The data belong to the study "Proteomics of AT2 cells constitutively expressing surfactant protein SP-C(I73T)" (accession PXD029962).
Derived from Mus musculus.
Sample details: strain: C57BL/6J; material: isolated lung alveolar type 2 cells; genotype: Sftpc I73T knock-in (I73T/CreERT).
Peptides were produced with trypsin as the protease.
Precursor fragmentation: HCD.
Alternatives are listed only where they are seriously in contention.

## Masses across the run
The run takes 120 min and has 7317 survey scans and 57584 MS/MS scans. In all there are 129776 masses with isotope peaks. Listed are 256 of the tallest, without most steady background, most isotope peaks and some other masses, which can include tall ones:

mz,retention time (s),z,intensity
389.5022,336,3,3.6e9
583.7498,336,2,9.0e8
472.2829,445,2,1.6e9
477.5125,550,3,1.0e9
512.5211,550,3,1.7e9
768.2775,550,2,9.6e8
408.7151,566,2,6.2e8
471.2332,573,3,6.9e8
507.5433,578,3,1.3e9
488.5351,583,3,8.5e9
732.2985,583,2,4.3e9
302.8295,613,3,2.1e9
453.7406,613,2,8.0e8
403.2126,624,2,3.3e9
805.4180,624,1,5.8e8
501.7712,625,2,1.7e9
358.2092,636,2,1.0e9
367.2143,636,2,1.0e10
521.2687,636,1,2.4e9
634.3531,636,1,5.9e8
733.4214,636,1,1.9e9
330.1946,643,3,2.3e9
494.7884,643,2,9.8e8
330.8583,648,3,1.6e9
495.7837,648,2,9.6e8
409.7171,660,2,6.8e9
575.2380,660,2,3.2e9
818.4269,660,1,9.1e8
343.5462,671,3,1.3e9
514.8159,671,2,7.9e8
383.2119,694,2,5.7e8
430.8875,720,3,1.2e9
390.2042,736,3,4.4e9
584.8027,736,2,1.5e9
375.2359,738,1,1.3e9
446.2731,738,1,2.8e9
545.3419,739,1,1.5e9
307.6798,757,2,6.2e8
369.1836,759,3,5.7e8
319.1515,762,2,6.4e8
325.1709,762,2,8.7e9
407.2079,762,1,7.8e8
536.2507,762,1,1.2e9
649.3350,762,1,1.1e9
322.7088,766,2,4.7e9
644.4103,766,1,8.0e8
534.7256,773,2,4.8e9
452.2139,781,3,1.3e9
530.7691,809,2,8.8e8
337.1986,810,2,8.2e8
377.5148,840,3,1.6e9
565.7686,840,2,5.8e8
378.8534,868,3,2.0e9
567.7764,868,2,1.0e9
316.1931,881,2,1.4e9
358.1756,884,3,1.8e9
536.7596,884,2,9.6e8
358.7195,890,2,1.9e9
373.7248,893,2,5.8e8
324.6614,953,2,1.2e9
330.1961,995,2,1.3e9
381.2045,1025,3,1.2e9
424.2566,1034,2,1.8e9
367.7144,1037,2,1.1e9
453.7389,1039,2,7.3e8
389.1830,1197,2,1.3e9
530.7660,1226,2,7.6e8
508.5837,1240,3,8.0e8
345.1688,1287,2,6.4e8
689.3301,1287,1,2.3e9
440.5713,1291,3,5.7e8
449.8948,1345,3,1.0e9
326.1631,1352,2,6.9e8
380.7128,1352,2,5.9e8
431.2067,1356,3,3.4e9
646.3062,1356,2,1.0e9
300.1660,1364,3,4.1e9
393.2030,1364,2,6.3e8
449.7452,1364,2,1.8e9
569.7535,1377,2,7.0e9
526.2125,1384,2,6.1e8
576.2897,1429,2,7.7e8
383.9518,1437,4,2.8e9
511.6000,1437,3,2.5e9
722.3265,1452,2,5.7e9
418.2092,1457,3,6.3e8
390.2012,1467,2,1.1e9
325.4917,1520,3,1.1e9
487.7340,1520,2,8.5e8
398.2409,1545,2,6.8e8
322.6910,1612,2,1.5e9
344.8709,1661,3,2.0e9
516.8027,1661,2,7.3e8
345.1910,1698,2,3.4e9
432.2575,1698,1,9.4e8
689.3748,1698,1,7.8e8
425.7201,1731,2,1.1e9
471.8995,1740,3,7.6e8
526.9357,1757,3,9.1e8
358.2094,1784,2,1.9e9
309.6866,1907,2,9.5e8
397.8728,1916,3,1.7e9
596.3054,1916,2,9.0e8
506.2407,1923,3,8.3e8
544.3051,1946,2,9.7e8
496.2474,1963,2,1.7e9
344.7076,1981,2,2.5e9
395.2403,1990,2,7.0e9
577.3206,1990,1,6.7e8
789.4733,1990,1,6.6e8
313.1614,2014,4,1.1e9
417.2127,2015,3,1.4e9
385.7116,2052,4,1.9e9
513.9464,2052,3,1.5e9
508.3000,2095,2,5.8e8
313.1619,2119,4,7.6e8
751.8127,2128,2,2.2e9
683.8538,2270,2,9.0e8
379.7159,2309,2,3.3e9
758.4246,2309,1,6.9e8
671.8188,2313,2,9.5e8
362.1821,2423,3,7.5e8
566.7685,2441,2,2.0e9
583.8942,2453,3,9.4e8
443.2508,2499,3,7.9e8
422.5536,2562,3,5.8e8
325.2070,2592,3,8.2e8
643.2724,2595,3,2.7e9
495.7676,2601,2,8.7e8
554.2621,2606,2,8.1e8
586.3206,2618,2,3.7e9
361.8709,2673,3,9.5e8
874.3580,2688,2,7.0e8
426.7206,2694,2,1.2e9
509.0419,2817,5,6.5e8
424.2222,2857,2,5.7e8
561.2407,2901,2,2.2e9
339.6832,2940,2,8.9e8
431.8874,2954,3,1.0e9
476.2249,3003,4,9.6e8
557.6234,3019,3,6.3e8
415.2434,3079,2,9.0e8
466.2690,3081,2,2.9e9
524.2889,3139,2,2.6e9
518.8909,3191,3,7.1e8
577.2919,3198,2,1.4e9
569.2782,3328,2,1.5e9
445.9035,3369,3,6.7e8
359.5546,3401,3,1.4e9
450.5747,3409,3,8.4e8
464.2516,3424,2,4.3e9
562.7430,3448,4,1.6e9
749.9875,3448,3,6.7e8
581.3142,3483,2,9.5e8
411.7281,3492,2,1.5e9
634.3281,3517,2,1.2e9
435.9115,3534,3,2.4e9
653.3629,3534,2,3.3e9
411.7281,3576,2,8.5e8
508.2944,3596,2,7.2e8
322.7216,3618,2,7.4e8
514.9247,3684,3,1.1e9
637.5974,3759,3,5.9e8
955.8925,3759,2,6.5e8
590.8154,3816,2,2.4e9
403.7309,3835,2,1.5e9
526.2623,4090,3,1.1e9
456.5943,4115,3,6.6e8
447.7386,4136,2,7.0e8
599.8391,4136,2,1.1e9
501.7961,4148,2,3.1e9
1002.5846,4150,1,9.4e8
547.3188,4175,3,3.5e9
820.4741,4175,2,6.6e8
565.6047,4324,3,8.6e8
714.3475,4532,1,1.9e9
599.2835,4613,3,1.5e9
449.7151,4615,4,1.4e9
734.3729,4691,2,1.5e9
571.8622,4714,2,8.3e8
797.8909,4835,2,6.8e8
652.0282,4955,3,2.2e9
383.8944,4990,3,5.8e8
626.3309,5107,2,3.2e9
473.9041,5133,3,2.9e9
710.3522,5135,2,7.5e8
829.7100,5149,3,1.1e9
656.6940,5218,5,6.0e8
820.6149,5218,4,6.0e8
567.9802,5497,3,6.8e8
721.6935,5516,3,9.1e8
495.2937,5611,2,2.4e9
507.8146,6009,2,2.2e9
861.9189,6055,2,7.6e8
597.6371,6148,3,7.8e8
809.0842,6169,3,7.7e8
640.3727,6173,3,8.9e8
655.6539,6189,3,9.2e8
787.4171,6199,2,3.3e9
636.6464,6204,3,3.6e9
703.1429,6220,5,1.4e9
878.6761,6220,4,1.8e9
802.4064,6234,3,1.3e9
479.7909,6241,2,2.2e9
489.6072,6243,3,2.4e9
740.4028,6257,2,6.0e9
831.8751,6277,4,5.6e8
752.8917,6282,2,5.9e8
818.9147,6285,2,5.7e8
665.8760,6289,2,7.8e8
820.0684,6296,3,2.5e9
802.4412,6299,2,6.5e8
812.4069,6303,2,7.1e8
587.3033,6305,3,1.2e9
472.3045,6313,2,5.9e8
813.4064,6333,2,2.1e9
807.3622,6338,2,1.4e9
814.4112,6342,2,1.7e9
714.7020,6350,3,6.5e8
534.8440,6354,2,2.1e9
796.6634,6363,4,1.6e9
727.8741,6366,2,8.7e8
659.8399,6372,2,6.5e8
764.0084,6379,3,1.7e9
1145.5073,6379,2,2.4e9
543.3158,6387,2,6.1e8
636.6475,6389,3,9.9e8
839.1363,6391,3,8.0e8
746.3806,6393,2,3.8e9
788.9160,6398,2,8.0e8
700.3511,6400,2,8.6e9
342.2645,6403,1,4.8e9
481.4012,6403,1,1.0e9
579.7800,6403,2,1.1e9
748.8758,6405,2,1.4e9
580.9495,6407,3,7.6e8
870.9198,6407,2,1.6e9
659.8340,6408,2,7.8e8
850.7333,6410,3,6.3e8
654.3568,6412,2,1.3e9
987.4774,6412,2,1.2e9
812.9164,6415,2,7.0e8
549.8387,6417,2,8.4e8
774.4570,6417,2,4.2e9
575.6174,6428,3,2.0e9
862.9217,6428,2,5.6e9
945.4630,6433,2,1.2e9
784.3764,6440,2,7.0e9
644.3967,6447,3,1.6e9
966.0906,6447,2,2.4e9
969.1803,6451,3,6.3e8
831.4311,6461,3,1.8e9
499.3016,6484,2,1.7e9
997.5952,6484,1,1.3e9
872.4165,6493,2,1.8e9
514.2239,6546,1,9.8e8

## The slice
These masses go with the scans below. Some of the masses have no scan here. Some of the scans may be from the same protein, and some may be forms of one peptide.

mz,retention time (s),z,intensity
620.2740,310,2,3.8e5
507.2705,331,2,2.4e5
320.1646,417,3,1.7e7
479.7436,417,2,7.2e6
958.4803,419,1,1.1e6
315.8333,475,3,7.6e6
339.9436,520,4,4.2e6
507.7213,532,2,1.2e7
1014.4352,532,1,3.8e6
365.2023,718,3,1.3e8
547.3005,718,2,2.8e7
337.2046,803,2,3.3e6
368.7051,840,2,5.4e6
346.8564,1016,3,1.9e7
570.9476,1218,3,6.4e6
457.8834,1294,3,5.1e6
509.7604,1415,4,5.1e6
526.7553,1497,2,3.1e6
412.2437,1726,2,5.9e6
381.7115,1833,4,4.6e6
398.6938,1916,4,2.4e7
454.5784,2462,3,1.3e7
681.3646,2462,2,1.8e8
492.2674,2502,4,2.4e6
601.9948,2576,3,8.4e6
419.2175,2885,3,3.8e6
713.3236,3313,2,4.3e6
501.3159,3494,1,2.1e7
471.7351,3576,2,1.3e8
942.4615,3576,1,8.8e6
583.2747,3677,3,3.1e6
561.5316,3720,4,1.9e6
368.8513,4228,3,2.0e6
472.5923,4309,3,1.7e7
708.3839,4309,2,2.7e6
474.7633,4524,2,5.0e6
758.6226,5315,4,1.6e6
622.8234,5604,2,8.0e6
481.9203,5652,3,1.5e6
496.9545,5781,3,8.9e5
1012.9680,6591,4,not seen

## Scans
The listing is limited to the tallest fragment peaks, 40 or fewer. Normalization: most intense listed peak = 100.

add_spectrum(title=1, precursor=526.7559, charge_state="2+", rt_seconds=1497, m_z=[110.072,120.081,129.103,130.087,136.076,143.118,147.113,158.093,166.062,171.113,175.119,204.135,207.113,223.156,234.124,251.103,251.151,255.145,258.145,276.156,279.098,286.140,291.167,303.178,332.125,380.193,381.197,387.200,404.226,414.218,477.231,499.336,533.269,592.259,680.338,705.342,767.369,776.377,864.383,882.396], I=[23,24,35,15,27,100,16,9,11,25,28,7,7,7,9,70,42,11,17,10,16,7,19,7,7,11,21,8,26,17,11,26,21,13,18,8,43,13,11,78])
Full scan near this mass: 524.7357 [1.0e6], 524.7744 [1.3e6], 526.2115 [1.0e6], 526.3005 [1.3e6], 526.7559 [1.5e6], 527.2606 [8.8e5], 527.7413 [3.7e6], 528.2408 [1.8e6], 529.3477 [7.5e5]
Proposed peptides:
1. AVDSFETQR: 0.99
Annotated peaks: 143.118 = a2, 882.396 = y7, 767.369 = y6, 175.119 = y1, 404.226 = y3, 171.113 = b2, 120.081 = imm. F, 533.269 = y4, 680.338 = y5, 258.145 = a3, 864.383 = y7-H2O, 158.093 = y1-NH3, 387.200 = y3-NH3, 286.140 = b3, 303.178 = y2
Probable co-eluting peptide: DYALDGESGK/2 at m/z 527.74, with 147.113 = y1, 204.135 = y2, 279.098 = b2, 291.167 = y3, 477.231 = y5, 592.259 = y6, 705.342 = y7, 776.377 = y8

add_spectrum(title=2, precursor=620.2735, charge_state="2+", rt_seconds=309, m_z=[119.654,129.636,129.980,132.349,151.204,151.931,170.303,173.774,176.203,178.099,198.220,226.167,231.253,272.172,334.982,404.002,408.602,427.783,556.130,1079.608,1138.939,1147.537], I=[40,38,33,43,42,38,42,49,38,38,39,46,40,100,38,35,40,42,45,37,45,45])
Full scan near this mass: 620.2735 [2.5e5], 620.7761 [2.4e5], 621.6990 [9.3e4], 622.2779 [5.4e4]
Proposed peptides:
1. M[Oxidation]AEHVSC[Carbamidomethyl]HPR: 0.60
2. something unlisted: 0.40
Annotated peaks: 272.172 = y2

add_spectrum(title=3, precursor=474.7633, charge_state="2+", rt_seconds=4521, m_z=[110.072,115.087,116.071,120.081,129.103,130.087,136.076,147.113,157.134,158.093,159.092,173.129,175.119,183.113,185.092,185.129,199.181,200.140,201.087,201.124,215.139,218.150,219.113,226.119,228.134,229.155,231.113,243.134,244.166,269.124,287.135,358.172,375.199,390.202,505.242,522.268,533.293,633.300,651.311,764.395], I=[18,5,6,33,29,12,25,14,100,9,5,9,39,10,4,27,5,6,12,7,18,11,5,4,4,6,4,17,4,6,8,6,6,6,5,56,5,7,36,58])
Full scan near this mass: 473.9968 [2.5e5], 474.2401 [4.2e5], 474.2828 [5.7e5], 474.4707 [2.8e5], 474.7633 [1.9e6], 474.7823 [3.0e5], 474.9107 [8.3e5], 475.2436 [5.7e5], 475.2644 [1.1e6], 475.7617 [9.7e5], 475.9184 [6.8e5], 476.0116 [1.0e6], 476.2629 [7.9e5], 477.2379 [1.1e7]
Proposed peptides:
1. AILEFAER: 0.99
Annotated peaks: 157.134 = a2, 764.395 = y6, 522.268 = y4, 175.119 = y1, 651.311 = y5, 120.081 = imm. F, 185.129 = b2, 215.139 = internal LE-CO, 243.134 = internal LE, 201.087 = internal AE, 158.093 = y1-NH3, 287.135 = y2-NH3, 633.300 = y5-H2O, 375.199 = y3, 358.172 = y3-NH3, 390.202 = internal LEF, 505.242 = y4-NH3, 219.113 = internal FA

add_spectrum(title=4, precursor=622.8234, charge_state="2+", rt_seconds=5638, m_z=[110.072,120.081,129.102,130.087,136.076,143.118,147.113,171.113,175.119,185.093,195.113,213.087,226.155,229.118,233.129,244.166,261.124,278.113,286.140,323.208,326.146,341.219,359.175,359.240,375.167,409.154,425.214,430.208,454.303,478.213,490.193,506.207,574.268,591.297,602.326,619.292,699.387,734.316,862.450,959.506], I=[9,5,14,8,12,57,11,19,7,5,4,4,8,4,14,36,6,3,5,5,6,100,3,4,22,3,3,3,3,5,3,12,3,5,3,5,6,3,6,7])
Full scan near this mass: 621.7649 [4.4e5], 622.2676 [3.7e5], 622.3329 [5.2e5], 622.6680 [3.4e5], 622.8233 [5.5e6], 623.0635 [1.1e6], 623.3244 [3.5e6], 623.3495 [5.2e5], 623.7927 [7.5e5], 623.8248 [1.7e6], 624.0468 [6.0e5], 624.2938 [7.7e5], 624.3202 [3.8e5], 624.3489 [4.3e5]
Proposed peptides:
1. GLDPYNMLPPK: 0.99
Annotated peaks: 341.219 = y3, 143.118 = a2, 244.166 = y2, 375.167 = internal PYN, 171.113 = b2, 129.102 = y1-H2O, 233.129 = internal PY-CO, 136.076 = imm. Y, 506.207 = internal PYNM, 147.113 = y1, 226.155 = y2-H2O, 130.087 = y1-NH3, 959.506 = y8, 862.450 = y7, 261.124 = internal PY, 699.387 = y6, 619.292 = internal PYNML, 323.208 = y3-H2O, 185.093 = internal DP-CO, 286.140 = b3, 229.118 = internal LD, 195.113 = internal PP, 213.087 = internal DP, 454.303 = y4, 278.113 = internal YN, 409.154 = internal YNM, 359.175 = internal NML, 490.193 = internal DPYN

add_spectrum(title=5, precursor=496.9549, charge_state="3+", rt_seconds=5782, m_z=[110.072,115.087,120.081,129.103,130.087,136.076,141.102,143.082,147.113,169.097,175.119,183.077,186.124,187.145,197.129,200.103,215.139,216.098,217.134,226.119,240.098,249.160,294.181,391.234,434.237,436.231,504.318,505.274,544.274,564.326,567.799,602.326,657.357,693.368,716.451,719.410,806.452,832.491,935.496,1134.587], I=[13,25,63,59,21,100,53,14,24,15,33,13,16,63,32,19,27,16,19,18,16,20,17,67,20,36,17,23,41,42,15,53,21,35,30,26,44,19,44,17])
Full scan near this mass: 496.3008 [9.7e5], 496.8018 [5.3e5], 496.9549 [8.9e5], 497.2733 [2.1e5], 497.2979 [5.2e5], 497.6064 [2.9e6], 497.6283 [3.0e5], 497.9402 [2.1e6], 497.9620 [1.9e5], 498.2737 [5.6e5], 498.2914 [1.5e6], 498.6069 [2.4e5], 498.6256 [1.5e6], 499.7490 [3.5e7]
Proposed peptides:
1. K[Carbamidomethyl]TQEILSQLPFK: 0.55
2. [Carbamidomethyl]-KTQEILSQLPFK: 0.35
Same sequence; the site is what is uncertain.
Annotated peaks (first sequence): 391.234 = y3, 120.081 = imm. F, 129.103 = y1-H2O, 544.274 = b4, 719.410 = y6, 147.113 = y1, 657.357 = b5, 130.087 = y1-NH3, 832.491 = y7, 504.318 = y4, 294.181 = y2

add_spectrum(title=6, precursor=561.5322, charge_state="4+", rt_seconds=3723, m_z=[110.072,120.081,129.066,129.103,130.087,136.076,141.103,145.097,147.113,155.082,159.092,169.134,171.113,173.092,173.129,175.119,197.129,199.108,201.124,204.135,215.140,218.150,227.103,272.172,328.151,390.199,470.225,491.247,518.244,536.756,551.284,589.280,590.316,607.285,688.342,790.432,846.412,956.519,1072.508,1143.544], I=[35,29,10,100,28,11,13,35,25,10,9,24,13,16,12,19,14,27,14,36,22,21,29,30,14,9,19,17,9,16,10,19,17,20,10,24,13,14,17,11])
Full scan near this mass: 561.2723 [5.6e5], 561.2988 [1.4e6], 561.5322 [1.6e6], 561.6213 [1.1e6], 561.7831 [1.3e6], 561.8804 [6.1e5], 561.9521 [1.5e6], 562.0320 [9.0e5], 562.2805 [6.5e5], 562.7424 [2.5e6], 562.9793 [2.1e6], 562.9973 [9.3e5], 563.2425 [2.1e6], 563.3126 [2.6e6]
Proposed peptides:
1. LWM[Oxidation]AAMQQDPVASSHKIDAK: 0.90
Annotated peaks: 129.103 = y1-H2O, 110.072 = imm. H, 130.087 = y1-NH3, 147.113 = y1, 218.150 = y2, 589.280 = b5, 956.519 = y9, 201.124 = y2-NH3, 518.244 = b4, 159.092 = imm. W
Probable co-eluting peptide: TPEIVAPESAHAAFDK/3 at m/z 561.62, with 199.108 = b2, 328.151 = b3, 551.284 = y5, 688.342 = y6, 846.412 = y8, 1072.508 = y10, 1143.544 = y11

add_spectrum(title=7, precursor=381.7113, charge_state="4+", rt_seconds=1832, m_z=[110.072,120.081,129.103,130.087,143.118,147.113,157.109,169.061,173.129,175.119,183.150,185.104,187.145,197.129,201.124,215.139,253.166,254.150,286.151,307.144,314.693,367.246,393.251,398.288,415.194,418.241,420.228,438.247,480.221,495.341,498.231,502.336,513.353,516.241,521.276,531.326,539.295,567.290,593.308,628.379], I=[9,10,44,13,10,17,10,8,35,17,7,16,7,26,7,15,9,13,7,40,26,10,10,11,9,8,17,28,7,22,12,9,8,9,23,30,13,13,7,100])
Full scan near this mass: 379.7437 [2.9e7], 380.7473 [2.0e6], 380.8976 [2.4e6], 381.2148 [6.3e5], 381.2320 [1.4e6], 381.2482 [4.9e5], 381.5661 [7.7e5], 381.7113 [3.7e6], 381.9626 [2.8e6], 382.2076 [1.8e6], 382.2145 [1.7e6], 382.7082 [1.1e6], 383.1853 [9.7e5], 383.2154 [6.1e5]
Proposed peptides: none found

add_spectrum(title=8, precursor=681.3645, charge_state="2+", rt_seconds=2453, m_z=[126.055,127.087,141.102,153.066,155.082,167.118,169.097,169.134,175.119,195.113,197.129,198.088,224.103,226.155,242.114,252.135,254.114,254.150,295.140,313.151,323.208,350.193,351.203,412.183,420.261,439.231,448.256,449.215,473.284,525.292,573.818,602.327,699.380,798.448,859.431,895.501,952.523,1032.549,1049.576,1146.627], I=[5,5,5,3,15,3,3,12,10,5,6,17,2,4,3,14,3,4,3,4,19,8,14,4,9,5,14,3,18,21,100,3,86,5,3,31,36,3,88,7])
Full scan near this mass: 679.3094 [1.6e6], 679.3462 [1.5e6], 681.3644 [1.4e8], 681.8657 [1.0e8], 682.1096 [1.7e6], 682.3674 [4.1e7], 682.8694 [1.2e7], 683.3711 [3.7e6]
Proposed peptides:
1. GSAPPGPVPEGQIR: 0.99
Annotated peaks: 573.818 = y11++, 1049.576 = y10, 699.380 = y6, 952.523 = y9, 895.501 = y8, 525.292 = y10++, 473.284 = y4, 198.088 = b3-H2O, 155.082 = internal PG, 448.256 = y8++, 252.135 = internal PPG, 351.203 = internal PGPV, 169.134 = internal PV-CO, 175.119 = y1, 1146.627 = y11, 197.129 = internal PV, 141.102 = internal AP-CO, 798.448 = y7, 195.113 = internal PP, 127.087 = internal PG-CO, 412.183 = internal PEGQ, 254.150 = internal GPV, 313.151 = b4, 295.140 = b4-H2O, 1032.549 = y10-NH3, 602.327 = y5, 169.097 = internal AP, 449.215 = b6-H2O, 167.118 = internal PP-CO

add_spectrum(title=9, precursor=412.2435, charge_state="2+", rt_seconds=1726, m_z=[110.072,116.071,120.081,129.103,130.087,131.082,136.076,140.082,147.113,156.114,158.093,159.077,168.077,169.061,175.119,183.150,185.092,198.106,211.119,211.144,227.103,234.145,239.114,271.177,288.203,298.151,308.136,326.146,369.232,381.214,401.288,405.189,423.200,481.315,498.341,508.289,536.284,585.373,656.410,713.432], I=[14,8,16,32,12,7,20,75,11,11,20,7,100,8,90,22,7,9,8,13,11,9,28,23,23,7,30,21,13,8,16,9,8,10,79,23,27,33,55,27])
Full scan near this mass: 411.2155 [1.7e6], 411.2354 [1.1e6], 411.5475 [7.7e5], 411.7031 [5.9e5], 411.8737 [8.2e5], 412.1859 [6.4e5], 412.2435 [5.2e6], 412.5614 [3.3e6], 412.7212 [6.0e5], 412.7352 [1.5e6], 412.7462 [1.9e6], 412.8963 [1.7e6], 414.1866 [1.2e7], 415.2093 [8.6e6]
Proposed peptides:
1. HTSPLIR: 0.65
2. something unlisted: 0.35
Annotated peaks: 175.119 = y1, 498.341 = y4, 585.373 = y5, 308.136 = b3-H2O, 239.114 = b2, 536.284 = b5, 508.289 = a5, 271.177 = y2-NH3, 288.203 = y2, 183.150 = internal PL-CO, 326.146 = b3, 158.093 = y1-NH3, 401.288 = y3, 110.072 = imm. H, 211.144 = internal PL, 481.315 = y4-NH3, 405.189 = b4-H2O, 211.119 = a2, 423.200 = b4, 185.092 = internal SP, 298.151 = a3

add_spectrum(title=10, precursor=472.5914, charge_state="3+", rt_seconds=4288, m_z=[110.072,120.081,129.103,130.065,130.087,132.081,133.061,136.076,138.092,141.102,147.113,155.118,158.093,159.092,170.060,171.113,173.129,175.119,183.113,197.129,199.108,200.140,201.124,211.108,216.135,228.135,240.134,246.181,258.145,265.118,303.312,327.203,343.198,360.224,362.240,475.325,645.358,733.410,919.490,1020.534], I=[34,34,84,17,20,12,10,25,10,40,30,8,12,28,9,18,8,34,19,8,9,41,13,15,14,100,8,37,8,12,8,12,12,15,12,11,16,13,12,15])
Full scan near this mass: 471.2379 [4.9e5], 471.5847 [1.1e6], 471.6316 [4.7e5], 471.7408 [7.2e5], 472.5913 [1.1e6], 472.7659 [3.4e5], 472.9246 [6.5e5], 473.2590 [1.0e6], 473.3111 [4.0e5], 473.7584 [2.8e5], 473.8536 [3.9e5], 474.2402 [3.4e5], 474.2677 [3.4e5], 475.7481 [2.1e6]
Proposed peptides:
1. NLAPTWEELSKK: 0.99
Annotated peaks: 228.135 = b2, 129.103 = y1-H2O, 200.140 = a2, 147.113 = y1, 159.092 = imm. W, 130.087 = y1-NH3, 211.108 = b2-NH3, 1020.534 = y8, 733.410 = y6, 362.240 = y3, 919.490 = y7, 475.325 = y4

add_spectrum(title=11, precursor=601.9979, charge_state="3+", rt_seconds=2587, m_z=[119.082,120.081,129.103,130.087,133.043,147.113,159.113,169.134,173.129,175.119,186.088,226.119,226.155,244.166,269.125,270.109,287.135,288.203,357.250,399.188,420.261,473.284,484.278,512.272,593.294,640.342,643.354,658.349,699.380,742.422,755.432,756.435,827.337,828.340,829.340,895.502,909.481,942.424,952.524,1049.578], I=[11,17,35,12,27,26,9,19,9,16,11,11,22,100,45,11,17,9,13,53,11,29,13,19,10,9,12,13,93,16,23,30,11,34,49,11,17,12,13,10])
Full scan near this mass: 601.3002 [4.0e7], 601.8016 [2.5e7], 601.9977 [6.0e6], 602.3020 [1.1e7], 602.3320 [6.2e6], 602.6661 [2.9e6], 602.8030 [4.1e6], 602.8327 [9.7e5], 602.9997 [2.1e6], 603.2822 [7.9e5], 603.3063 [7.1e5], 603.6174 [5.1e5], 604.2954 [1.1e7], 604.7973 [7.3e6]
Proposed peptides:
1. SLGK[Carbamidomethyl]GSAPPGPVPEGQIR: 0.20
2. [Carbamidomethyl]-SLGKGSAPPGPVPEGQIR: 0.15
3. something unlisted: 0.65
Same sequence; the site is what is uncertain.
Annotated peaks (first sequence): 699.380 = y6, 473.284 = y4, 909.481 = b10, 175.119 = y1, 658.349 = b7, 952.524 = y9, 895.502 = y8, 1049.578 = y10, 640.342 = b7-H2O, 288.203 = y2, 173.129 = a2

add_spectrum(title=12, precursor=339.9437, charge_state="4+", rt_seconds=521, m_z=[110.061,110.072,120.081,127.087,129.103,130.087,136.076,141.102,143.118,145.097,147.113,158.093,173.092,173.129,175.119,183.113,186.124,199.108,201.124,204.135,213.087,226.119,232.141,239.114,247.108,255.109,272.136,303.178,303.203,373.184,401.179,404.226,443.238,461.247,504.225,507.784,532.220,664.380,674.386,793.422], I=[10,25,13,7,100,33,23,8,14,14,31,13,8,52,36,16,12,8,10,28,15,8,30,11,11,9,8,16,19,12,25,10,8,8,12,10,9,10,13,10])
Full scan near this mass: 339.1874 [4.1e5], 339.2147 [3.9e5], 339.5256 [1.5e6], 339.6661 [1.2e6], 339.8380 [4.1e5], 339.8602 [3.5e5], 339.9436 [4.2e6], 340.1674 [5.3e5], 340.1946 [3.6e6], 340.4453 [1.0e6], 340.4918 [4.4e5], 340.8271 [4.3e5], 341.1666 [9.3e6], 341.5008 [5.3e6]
Proposed peptides:
1. ATVAPDKKQDVGK: 0.99
Annotated peaks: 129.103 = y1-H2O, 130.087 = y1-NH3, 147.113 = y1, 204.135 = y2, 303.203 = y3, 145.097 = a2, 674.386 = y6, 186.124 = y2-H2O, 507.784 = y9++, 173.092 = b2

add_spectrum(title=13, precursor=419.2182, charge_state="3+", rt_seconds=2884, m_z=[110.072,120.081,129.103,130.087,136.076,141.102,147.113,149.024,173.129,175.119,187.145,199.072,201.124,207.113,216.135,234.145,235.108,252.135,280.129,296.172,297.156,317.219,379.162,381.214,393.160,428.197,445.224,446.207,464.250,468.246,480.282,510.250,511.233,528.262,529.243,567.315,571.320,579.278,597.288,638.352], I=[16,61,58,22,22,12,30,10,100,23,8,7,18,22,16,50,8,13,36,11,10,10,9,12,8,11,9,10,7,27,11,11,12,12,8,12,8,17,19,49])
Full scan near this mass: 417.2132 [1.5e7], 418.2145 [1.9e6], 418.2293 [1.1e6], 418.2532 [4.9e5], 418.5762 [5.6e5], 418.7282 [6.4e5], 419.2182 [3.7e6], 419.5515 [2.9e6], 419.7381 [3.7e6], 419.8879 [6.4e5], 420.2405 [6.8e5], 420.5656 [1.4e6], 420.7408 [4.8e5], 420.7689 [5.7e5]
Proposed peptides:
1. QK[Carbamidomethyl]MTLESFSK: 0.55
2. [Carbamidomethyl]-QKMTLESFSK: 0.20
3. something unlisted: 0.25
Same sequence; the site is what is uncertain.
Annotated peaks (first sequence): 120.081 = imm. F, 129.103 = y1-H2O, 234.145 = y2, 147.113 = y1, 468.246 = y4, 130.087 = y1-NH3, 597.288 = y5, 579.278 = y5-H2O, 216.135 = y2-H2O, 381.214 = y3, 528.262 = b4-H2O, 296.172 = b2-H2O, 428.197 = b3-NH3, 297.156 = b2-NH3, 445.224 = b3, 529.243 = b4-NH3

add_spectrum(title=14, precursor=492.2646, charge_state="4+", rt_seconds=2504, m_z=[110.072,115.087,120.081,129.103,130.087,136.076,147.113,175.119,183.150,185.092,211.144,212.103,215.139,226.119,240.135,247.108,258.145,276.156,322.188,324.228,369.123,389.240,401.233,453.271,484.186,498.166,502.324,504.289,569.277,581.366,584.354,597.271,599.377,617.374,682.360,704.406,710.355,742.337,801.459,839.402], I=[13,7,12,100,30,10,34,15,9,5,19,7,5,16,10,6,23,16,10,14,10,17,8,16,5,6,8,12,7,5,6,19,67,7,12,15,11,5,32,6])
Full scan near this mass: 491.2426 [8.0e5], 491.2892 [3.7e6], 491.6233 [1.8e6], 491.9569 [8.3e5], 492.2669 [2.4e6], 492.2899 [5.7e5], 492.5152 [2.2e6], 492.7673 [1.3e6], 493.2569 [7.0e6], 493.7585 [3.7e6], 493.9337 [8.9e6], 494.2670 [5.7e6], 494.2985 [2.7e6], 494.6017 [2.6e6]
Proposed peptides:
1. AASGT[Dehydrated]KEDPNLVPSISNKR: 0.15
2. AASGTKED[Dehydrated]PNLVPSISNKR: 0.10
3. AAS[Dehydrated]GTKEDPNLVPSISNKR: 0.10
4. AASGTKE[Dehydrated]DPNLVPSISNKR: 0.05
5. something unlisted: 0.60
Same sequence; the site is what is uncertain.
Annotated peaks (first sequence): 801.459 = y7, 704.406 = y6, 175.119 = y1, 504.289 = y4, 401.233 = y7++, 115.087 = a2, 212.103 = b3-H2O, 617.374 = y5, 742.337 = b8

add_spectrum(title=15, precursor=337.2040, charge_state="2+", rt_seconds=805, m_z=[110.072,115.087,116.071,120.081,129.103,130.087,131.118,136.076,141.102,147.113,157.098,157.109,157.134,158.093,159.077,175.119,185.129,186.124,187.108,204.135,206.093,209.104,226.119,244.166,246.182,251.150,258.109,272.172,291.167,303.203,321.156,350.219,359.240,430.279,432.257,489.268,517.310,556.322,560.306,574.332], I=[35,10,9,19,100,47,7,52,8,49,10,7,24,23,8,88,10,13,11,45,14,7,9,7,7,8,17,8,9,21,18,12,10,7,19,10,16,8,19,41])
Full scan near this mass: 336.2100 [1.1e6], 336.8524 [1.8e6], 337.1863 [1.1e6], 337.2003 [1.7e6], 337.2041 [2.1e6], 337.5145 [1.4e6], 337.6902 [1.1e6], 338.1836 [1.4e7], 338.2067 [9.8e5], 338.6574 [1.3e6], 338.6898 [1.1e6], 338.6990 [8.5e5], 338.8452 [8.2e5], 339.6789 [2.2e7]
Proposed peptides:
1. VGSAALR: 0.99
Annotated peaks: 129.103 = a2, 175.119 = y1, 574.332 = y6, 158.093 = y1-NH3, 517.310 = y5, 157.098 = b2, 359.240 = y3, 226.119 = b3-H2O, 556.322 = y6-H2O, 157.109 = y1-H2O, 430.279 = y4

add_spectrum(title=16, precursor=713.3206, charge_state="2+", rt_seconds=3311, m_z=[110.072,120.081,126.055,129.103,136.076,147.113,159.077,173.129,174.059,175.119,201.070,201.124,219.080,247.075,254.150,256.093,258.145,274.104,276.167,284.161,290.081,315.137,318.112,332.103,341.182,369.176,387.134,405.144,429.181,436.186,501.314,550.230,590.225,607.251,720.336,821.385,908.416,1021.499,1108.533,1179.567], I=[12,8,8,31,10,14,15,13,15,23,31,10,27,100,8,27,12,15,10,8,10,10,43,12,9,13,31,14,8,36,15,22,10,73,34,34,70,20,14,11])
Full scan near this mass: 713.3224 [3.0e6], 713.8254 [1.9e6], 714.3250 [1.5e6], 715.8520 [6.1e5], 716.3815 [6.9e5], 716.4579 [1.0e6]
Proposed peptides:
1. MDASLSTLGNC[Carbamidomethyl]EK: 0.99
Annotated peaks: 247.075 = b2, 607.251 = y5, 908.416 = y8, 318.112 = b3, 436.186 = y3, 720.336 = y6, 821.385 = y7, 387.134 = b4-H2O, 129.103 = y1-H2O, 256.093 = internal DAS-H2O, 219.080 = a2, 550.230 = y4, 1021.499 = y9, 274.104 = internal DAS, 159.077 = internal AS, 1108.533 = y10, 405.144 = b4, 147.113 = y1, 173.129 = internal SL-CO, 258.145 = y2-H2O, 332.103 = internal GNC[Carbamidomethyl], 1179.567 = y11, 201.124 = internal SL, 590.225 = y5-NH3, 290.081 = internal C[Carbamidomethyl]E

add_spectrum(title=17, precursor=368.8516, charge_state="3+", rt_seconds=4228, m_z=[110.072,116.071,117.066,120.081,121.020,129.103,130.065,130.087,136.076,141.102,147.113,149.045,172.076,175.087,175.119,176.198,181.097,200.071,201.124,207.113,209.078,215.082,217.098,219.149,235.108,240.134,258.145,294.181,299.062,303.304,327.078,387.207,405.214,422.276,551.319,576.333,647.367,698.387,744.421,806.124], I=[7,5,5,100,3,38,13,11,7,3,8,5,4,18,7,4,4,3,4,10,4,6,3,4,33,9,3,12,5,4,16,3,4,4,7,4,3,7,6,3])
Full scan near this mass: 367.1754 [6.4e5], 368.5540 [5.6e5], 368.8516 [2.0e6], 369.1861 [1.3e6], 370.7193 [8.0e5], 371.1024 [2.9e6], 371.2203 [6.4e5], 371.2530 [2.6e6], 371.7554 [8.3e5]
Proposed peptides:
1. DFGSFEKFK: 0.99
Annotated peaks: 120.081 = imm. F, 129.103 = y1-H2O, 235.108 = a2, 294.181 = y2, 130.087 = y1-NH3, 240.134 = internal EK-H2O, 147.113 = y1, 698.387 = y5, 551.319 = y4, 422.276 = y3, 405.214 = internal FEK, 258.145 = internal EK

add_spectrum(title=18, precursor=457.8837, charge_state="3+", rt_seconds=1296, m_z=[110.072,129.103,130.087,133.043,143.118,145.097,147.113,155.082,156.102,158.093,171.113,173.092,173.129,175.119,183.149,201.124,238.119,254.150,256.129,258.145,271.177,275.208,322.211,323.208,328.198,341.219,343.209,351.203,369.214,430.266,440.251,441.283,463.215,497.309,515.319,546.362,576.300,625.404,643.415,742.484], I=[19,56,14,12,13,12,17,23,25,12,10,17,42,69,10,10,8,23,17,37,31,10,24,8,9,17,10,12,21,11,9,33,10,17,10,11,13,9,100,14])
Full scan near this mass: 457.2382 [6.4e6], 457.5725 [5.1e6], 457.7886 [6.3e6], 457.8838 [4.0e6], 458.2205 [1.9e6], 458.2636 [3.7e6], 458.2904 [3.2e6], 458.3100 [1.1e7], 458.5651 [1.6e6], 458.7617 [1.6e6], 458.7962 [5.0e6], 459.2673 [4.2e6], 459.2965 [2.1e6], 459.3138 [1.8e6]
Proposed peptides:
1. C[Carbamidomethyl]PSSHNILDNSK: 0.90
Annotated peaks: 129.103 = y1-H2O, 110.072 = imm. H, 147.113 = y1, 130.087 = y1-NH3, 576.300 = y5, 133.043 = a1, 463.215 = y4

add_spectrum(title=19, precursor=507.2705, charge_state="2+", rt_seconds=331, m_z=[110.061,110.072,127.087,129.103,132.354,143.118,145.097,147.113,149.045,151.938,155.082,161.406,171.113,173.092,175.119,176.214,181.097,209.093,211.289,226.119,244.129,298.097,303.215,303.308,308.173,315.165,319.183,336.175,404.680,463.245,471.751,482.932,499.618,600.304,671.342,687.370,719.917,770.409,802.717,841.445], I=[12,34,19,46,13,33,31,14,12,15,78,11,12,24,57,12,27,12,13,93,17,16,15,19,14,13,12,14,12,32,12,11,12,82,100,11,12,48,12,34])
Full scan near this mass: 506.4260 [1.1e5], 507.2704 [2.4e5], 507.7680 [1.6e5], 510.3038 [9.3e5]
Proposed peptides:
1. ATAVAHC[Carbamidomethyl]KR: 0.99
Annotated peaks: 671.342 = y5, 226.119 = b3-H2O, 600.304 = y4, 155.082 = b2-H2O, 175.119 = y1, 770.409 = y6, 841.445 = y7, 110.072 = imm. H, 143.118 = internal AV-CO, 463.245 = y3, 145.097 = a2, 173.092 = b2, 244.129 = b3, 298.097 = internal HC[Carbamidomethyl], 303.215 = y2, 308.173 = internal VAH, 336.175 = y5++, 171.113 = internal AV, 471.751 = y8++

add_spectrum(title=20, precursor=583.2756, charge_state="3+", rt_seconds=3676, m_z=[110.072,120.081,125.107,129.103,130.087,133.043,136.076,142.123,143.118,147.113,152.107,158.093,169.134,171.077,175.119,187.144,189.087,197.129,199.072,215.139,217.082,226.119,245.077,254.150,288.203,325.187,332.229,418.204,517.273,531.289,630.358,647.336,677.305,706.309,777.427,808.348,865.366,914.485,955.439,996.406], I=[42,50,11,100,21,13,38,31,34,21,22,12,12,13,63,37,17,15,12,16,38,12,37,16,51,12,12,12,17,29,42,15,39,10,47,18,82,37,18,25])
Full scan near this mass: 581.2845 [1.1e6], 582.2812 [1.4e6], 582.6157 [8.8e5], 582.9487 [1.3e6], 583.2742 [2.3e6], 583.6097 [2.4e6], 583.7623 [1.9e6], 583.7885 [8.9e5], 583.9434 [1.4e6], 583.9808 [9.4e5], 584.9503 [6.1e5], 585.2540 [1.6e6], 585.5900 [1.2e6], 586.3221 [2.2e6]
Proposed peptides:
1. LTSENC[Carbamidomethyl]EHFVNELR: 0.99
Annotated peaks: 175.119 = y1, 288.203 = y2, 120.081 = imm. F, 777.427 = y6, 110.072 = imm. H, 630.358 = y5, 914.485 = y7, 187.144 = a2, 531.289 = y4, 215.139 = b2, 197.129 = b2-H2O, 133.043 = imm. C(cam), 158.093 = y1-NH3

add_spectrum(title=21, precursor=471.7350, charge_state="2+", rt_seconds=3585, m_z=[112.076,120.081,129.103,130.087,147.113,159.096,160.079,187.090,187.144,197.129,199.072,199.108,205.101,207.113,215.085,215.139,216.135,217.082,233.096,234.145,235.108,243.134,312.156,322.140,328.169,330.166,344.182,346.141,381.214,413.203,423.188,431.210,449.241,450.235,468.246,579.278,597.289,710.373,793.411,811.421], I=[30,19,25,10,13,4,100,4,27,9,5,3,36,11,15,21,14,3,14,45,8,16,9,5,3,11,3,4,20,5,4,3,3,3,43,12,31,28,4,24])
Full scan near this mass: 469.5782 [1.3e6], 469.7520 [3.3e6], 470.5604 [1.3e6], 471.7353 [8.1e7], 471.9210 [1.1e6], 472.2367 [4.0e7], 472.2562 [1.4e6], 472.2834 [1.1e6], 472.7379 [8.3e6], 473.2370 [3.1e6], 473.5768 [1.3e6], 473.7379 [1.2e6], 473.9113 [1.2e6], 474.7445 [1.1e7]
Proposed peptides:
1. MTLESFSK: 0.99
Annotated peaks: 234.145 = y2, 468.246 = y4, 205.101 = a2, 597.289 = y5, 710.373 = y6, 187.144 = internal TL-CO, 129.103 = y1-H2O, 811.421 = y7, 215.139 = internal TL, 381.214 = y3, 120.081 = imm. F, 243.134 = internal LE, 215.085 = b2-H2O, 216.135 = y2-H2O, 233.096 = b2, 147.113 = y1, 579.278 = y5-H2O, 207.113 = internal SF-CO, 330.166 = internal LES, 130.087 = y1-NH3, 312.156 = internal LES-H2O, 197.129 = internal TL-H2O, 235.108 = internal SF, 199.072 = internal ES-H2O, 322.140 = internal SFS, 793.411 = y7-H2O, 217.082 = internal ES, 450.235 = y4-H2O, 344.182 = internal TLE, 328.169 = b3-H2O

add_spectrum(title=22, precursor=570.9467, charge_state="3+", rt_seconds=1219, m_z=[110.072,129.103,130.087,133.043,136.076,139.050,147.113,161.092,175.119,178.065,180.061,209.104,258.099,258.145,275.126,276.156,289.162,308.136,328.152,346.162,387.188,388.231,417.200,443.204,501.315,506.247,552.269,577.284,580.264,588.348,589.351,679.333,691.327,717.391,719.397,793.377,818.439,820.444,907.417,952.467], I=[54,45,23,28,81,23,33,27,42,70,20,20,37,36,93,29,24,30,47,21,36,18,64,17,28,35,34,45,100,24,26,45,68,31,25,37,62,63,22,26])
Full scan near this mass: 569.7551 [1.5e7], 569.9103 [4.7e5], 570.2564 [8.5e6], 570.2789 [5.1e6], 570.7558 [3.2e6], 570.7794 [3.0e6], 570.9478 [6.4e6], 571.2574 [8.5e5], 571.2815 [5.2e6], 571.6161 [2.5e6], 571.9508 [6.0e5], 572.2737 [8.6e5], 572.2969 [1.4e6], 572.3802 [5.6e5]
Proposed peptides:
1. HHAAYVNNLNATEEK: 0.99
Annotated peaks: 580.264 = b5, 275.126 = b2, 136.076 = imm. Y, 691.327 = y6, 417.200 = b4, 110.072 = imm. H, 328.152 = b3-H2O, 679.333 = b6, 129.103 = y1-H2O, 577.284 = y5, 793.377 = b7, 258.145 = y2-H2O, 387.188 = y3-H2O, 506.247 = y4, 552.269 = a5, 147.113 = y1, 276.156 = y2, 130.087 = y1-NH3, 907.417 = b8, 346.162 = b3, 209.104 = b4++, 443.204 = internal HAAY
Probable co-eluting peptide: C[Carbamidomethyl]C[Carbamidomethyl]TESLVNR/2 at m/z 569.75, with 175.119 = y1, 289.162 = y2, 388.231 = y3, 501.315 = y4, 588.348 = y5, 717.391 = y6, 818.439 = y7

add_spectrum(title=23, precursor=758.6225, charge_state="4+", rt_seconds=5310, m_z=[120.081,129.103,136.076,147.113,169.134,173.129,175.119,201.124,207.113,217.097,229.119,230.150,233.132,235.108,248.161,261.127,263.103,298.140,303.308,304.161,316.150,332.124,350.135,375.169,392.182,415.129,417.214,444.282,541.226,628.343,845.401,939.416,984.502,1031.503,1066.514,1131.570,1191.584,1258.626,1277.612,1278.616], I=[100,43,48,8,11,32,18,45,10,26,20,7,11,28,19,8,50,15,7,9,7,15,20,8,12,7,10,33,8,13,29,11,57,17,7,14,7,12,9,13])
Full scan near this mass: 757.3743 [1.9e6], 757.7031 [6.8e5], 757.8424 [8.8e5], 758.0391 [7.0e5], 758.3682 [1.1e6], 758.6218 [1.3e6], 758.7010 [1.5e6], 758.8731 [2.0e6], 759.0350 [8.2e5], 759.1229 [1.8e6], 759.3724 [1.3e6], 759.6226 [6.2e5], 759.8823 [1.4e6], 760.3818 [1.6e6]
Proposed peptides:
1. FDSLEDSPEEREPLQKFPDDVNPVTK: 0.90
Annotated peaks: 120.081 = imm. F, 984.502 = y9, 263.103 = b2, 201.124 = internal SL, 129.103 = y1-H2O, 444.282 = y4, 173.129 = internal SL-CO, 235.108 = a2, 350.135 = b3, 248.161 = y2, 298.140 = internal DSL-H2O, 332.124 = b3-H2O, 1131.570 = y10, 628.343 = y16+++, 541.226 = internal PDDVN, 147.113 = y1, 230.150 = y2-H2O, 316.150 = internal DSL

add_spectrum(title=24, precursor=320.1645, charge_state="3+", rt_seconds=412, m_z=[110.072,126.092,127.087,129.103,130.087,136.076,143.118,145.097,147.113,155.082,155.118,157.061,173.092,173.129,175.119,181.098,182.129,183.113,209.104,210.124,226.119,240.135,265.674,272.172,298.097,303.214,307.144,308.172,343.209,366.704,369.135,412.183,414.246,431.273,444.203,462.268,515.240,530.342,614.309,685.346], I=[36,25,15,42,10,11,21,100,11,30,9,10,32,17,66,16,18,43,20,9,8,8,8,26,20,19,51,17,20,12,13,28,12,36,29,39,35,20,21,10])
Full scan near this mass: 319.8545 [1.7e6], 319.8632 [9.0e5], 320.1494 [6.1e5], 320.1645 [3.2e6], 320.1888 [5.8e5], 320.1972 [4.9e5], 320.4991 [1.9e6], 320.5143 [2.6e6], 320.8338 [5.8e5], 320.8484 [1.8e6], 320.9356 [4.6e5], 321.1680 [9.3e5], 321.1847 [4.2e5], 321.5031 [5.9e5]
Proposed peptides:
1. TATAVAHC[Carbamidomethyl]K: 0.99
Annotated peaks: 145.097 = a2, 307.144 = y2, 129.103 = y1-H2O, 110.072 = imm. H, 515.240 = y4, 173.092 = b2, 155.082 = b2-H2O, 444.203 = y3, 614.309 = y5, 308.172 = internal VAH, 369.135 = internal AHC[Carbamidomethyl], 147.113 = y1, 685.346 = y6, 130.087 = y1-NH3

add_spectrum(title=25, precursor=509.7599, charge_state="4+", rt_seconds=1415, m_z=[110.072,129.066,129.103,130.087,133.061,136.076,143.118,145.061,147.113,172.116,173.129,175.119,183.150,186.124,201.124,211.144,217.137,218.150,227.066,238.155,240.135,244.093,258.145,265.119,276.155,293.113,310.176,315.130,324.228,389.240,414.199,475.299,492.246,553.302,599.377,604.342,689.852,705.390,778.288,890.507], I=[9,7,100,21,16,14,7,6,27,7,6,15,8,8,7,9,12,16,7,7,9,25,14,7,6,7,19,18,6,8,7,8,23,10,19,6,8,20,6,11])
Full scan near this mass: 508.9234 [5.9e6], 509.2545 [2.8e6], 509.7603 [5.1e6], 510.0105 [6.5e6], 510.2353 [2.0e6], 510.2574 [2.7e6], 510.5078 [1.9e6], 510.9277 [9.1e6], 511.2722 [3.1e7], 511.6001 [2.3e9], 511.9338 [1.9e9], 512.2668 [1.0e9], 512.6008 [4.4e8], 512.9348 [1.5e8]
Proposed peptides:
1. DQAVMISGESGAGKTEATKR: 0.99
Annotated peaks: 244.093 = b2, 705.390 = y6, 315.130 = b3, 175.119 = y1, 258.145 = internal ISG, 890.507 = y8, 553.302 = y11++, 240.135 = internal ISG-H2O, 689.852 = y14++, 475.299 = y4, 414.199 = b4, 238.155 = y4++, 227.066 = b2-NH3, 604.342 = y5

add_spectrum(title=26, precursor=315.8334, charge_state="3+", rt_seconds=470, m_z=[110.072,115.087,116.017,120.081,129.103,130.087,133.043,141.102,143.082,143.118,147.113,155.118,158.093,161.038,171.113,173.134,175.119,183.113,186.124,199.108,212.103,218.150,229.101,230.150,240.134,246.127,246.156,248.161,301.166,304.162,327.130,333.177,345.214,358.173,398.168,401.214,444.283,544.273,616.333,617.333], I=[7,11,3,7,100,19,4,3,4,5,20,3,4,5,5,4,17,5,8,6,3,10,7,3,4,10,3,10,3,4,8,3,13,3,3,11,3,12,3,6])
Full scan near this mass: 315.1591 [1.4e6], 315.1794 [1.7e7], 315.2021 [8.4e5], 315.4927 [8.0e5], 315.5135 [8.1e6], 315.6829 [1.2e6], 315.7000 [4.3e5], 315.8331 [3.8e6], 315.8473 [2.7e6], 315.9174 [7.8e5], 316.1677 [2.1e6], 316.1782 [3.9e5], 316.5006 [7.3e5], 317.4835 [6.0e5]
Proposed peptides:
1. C[Carbamidomethyl]IKPNDAK: 0.98
Annotated peaks: 129.103 = y1-H2O, 147.113 = y1, 130.087 = y1-NH3, 544.273 = y5, 218.150 = y2, 246.127 = a2, 327.130 = internal PND, 133.043 = a1, 333.177 = y3, 398.168 = internal PNDA

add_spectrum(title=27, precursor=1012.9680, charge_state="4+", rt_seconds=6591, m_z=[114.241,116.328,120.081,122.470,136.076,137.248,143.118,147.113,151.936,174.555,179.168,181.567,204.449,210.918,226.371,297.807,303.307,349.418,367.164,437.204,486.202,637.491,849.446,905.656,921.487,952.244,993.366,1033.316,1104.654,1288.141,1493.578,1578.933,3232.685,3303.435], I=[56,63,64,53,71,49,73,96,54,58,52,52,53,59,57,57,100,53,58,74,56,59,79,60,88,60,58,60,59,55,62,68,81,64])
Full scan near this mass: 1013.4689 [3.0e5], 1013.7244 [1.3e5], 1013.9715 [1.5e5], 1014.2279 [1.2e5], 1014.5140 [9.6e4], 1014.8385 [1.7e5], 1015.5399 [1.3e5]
Proposed peptides: unidentified

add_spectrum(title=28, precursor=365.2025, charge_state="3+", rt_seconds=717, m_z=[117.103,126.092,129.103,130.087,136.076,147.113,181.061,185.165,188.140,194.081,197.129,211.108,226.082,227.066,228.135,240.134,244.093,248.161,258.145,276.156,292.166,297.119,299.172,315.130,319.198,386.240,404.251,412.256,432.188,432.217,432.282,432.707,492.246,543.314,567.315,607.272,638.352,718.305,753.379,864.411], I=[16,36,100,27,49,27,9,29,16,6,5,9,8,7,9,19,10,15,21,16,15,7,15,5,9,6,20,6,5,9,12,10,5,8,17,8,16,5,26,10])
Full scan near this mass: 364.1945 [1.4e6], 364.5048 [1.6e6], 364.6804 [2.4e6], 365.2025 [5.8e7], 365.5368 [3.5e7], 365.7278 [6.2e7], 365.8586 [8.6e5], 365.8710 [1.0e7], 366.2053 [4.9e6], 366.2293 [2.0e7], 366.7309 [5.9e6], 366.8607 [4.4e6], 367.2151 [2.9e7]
Proposed peptides:
1. IVQDAYKEK: 0.99
Annotated peaks: 129.103 = y1-H2O, 136.076 = imm. Y, 185.165 = a2, 130.087 = y1-NH3, 147.113 = y1, 753.379 = y6, 258.145 = y2-H2O, 404.251 = y3, 567.315 = y4, 276.156 = y2, 638.352 = y5, 292.166 = internal YK, 244.093 = internal QD, 864.411 = y7-NH3, 432.707 = y7-NH3++, 228.135 = internal VQ, 432.217 = y7-H2O++, 386.240 = y3-H2O, 315.130 = internal QDA, 492.246 = internal AYKE

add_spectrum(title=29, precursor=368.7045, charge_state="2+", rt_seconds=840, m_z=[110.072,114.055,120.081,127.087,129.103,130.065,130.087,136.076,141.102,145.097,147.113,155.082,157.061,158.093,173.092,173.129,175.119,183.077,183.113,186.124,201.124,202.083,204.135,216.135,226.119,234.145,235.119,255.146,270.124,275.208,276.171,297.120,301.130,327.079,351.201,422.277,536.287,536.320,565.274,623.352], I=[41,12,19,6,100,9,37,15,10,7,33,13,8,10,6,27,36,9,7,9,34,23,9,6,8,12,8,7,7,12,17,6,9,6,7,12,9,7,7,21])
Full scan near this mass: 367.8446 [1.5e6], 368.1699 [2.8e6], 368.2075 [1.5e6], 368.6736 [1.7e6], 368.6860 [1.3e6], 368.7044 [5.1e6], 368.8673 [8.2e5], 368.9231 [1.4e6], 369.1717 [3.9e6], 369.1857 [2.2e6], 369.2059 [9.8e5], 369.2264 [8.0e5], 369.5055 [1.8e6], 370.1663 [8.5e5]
Proposed peptides: no reliable match

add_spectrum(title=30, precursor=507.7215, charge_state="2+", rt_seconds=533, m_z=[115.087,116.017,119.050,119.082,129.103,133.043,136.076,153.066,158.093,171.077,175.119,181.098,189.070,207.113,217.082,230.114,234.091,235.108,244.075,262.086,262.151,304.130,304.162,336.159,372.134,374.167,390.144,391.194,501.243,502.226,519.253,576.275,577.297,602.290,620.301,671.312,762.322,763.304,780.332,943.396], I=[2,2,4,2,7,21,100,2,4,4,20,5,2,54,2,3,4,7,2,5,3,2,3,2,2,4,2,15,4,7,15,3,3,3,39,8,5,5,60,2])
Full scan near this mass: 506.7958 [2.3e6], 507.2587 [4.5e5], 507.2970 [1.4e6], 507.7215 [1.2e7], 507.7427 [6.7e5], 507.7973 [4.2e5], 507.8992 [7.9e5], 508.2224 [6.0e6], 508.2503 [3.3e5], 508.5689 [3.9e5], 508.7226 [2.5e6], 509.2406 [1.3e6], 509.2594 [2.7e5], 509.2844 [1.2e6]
Proposed peptides:
1. AYC[Carbamidomethyl]TQSER: 0.99
Annotated peaks: 136.076 = imm. Y, 780.332 = y6, 207.113 = a2, 620.301 = y5, 133.043 = imm. C(cam), 175.119 = y1, 519.253 = y4, 391.194 = y3, 502.226 = y4-NH3, 235.108 = b2, 763.304 = y6-NH3, 762.322 = y6-H2O, 262.086 = internal C[Carbamidomethyl]T, 158.093 = y1-NH3, 234.091 = internal C[Carbamidomethyl]T-CO, 501.243 = y4-H2O, 374.167 = y3-NH3, 304.162 = y2, 602.290 = y5-H2O, 230.114 = internal TQ, 244.075 = internal C[Carbamidomethyl]T-H2O, 217.082 = internal SE, 943.396 = y7, 390.144 = internal C[Carbamidomethyl]TQ, 372.134 = internal C[Carbamidomethyl]TQ-H2O

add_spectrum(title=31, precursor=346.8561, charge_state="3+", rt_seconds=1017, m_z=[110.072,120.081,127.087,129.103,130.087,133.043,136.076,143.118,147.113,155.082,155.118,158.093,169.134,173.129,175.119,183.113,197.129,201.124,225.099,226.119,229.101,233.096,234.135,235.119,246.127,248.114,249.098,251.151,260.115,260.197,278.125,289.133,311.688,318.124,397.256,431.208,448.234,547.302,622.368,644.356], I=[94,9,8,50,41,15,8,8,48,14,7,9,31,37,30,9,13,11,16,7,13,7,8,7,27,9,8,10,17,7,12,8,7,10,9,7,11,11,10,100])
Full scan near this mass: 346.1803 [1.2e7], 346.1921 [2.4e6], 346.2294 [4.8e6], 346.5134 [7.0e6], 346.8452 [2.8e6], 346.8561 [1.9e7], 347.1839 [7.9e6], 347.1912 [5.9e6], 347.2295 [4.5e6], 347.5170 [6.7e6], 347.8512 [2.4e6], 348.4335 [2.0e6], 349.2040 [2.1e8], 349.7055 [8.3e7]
Proposed peptides:
1. VASHPVLC[Carbamidomethyl]R: 0.99
Annotated peaks: 644.356 = y5, 110.072 = imm. H, 175.119 = y1, 133.043 = imm. C(cam), 547.302 = y4, 448.234 = y3, 318.124 = y2-NH3, 158.093 = y1-NH3, 143.118 = a2, 431.208 = y3-NH3

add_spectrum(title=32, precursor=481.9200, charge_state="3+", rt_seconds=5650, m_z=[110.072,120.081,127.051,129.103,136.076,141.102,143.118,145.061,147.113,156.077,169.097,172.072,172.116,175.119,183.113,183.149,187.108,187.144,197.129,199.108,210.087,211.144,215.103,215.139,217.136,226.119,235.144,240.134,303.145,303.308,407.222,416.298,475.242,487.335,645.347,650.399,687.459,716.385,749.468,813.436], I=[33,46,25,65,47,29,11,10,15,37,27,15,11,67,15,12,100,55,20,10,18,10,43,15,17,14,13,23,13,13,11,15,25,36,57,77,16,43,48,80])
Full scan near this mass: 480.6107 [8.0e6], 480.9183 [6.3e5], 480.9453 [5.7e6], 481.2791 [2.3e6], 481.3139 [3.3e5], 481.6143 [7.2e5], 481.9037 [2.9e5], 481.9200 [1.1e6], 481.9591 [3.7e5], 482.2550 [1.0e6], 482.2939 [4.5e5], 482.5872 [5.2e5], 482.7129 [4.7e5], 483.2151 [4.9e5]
Proposed peptides:
1. GDMITLPAGIYHR: 0.90
Annotated peaks: 813.436 = y7, 175.119 = y1, 645.347 = y5, 136.076 = imm. Y, 716.385 = y6, 110.072 = imm. H, 475.242 = y3, 226.119 = internal PAG, 407.222 = y7++, 145.061 = a2

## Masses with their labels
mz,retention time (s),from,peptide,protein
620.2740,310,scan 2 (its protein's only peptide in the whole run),M[Oxidation]AEHVSC[Carbamidomethyl]HPR (uncertain),"Lpar2, if the peptide is right (rests on one peptide)"
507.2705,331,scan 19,ATAVAHC[Carbamidomethyl]KR,Rps16
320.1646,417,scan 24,TATAVAHC[Carbamidomethyl]K,Rps16
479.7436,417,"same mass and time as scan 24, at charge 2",TATAVAHC[Carbamidomethyl]K,Rps16
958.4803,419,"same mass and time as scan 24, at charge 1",TATAVAHC[Carbamidomethyl]K,Rps16
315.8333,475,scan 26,C[Carbamidomethyl]IKPNDAK,Myo1c
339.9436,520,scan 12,ATVAPDKKQDVGK,Eprs1
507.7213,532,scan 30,AYC[Carbamidomethyl]TQSER,H6pd
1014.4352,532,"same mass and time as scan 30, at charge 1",AYC[Carbamidomethyl]TQSER,H6pd
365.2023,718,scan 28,IVQDAYKEK,Me1
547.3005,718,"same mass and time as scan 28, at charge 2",IVQDAYKEK,Me1
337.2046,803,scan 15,VGSAALR,Tcof1
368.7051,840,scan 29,no label,-
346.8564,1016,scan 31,VASHPVLC[Carbamidomethyl]R,Snx4
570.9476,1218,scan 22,HHAAYVNNLNATEEK,Sod2
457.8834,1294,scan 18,C[Carbamidomethyl]PSSHNILDNSK,Nt5c3b
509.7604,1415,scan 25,DQAVMISGESGAGKTEATKR,Myo1c
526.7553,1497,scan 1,AVDSFETQR,Ptpn9
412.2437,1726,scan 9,HTSPLIR (uncertain),-
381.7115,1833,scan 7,no label,-
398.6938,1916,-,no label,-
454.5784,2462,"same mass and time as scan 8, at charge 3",GSAPPGPVPEGQIR,Gsto1
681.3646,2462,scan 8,GSAPPGPVPEGQIR,Gsto1
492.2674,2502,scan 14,AASGT[Dehydrated]KEDPNLVPSISNKR (only a guess),"Cox5b, if the peptide is right"
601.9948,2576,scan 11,SLGK[Carbamidomethyl]GSAPPGPVPEGQIR (only a guess),"Gsto1, if the peptide is right"
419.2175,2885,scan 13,QK[Carbamidomethyl]MTLESFSK (uncertain),"Gsto1, if the peptide is right"
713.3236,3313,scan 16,MDASLSTLGNC[Carbamidomethyl]EK,Dnal1
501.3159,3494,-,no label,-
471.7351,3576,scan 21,MTLESFSK,Gsto1
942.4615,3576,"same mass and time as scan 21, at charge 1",MTLESFSK,Gsto1
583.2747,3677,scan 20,LTSENC[Carbamidomethyl]EHFVNELR,Plaat3
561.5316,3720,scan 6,LWM[Oxidation]AAMQQDPVASSHKIDAK,Gsto1
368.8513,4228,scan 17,DFGSFEKFK,Sod2
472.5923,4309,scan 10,NLAPTWEELSKK,Txndc5
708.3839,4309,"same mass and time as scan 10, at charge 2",NLAPTWEELSKK,Txndc5
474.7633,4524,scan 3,AILEFAER,Ptpn9
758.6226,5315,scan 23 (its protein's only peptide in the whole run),FDSLEDSPEEREPLQKFPDDVNPVTK,Sdhaf4 (rests on one peptide)
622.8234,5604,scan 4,GLDPYNMLPPK,Cox5b
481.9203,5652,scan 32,GDMITLPAGIYHR,Adi1
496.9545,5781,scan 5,K[Carbamidomethyl]TQEILSQLPFK (site uncertain),Glrx
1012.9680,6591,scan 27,no label,-

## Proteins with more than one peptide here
- Scans 1 and 3: 2 peptides of Tyrosine-protein phosphatase non-receptor type 9 (Ptpn9, O35239). These scans cover residues 138-146 and 570-577 of its 593 residues.
- Scans 6, 8 and 21: 3 peptides of Glutathione S-transferase omega-1 (Gsto1, O09131). These scans cover residues 12-25, 115-122 and 200-219 of its 240 residues. Scans 11 and 13 may belong here too.
- Scans 17 and 22: 2 peptides of Superoxide dismutase [Mn], mitochondrial (Sod2, P09671). These scans cover residues 54-68 and 124-132 of its 222 residues.
- Scans 19 and 24: 2 peptides of Small ribosomal subunit protein uS9 (Rps16, P14131). These scans cover residues 18-27 of its 146 residues.
- Scans 25 and 26: 2 peptides of Unconventional myosin-Ic (Myo1c, Q9WTI7). These scans cover residues 133-152 and 625-632 of its 1063 residues.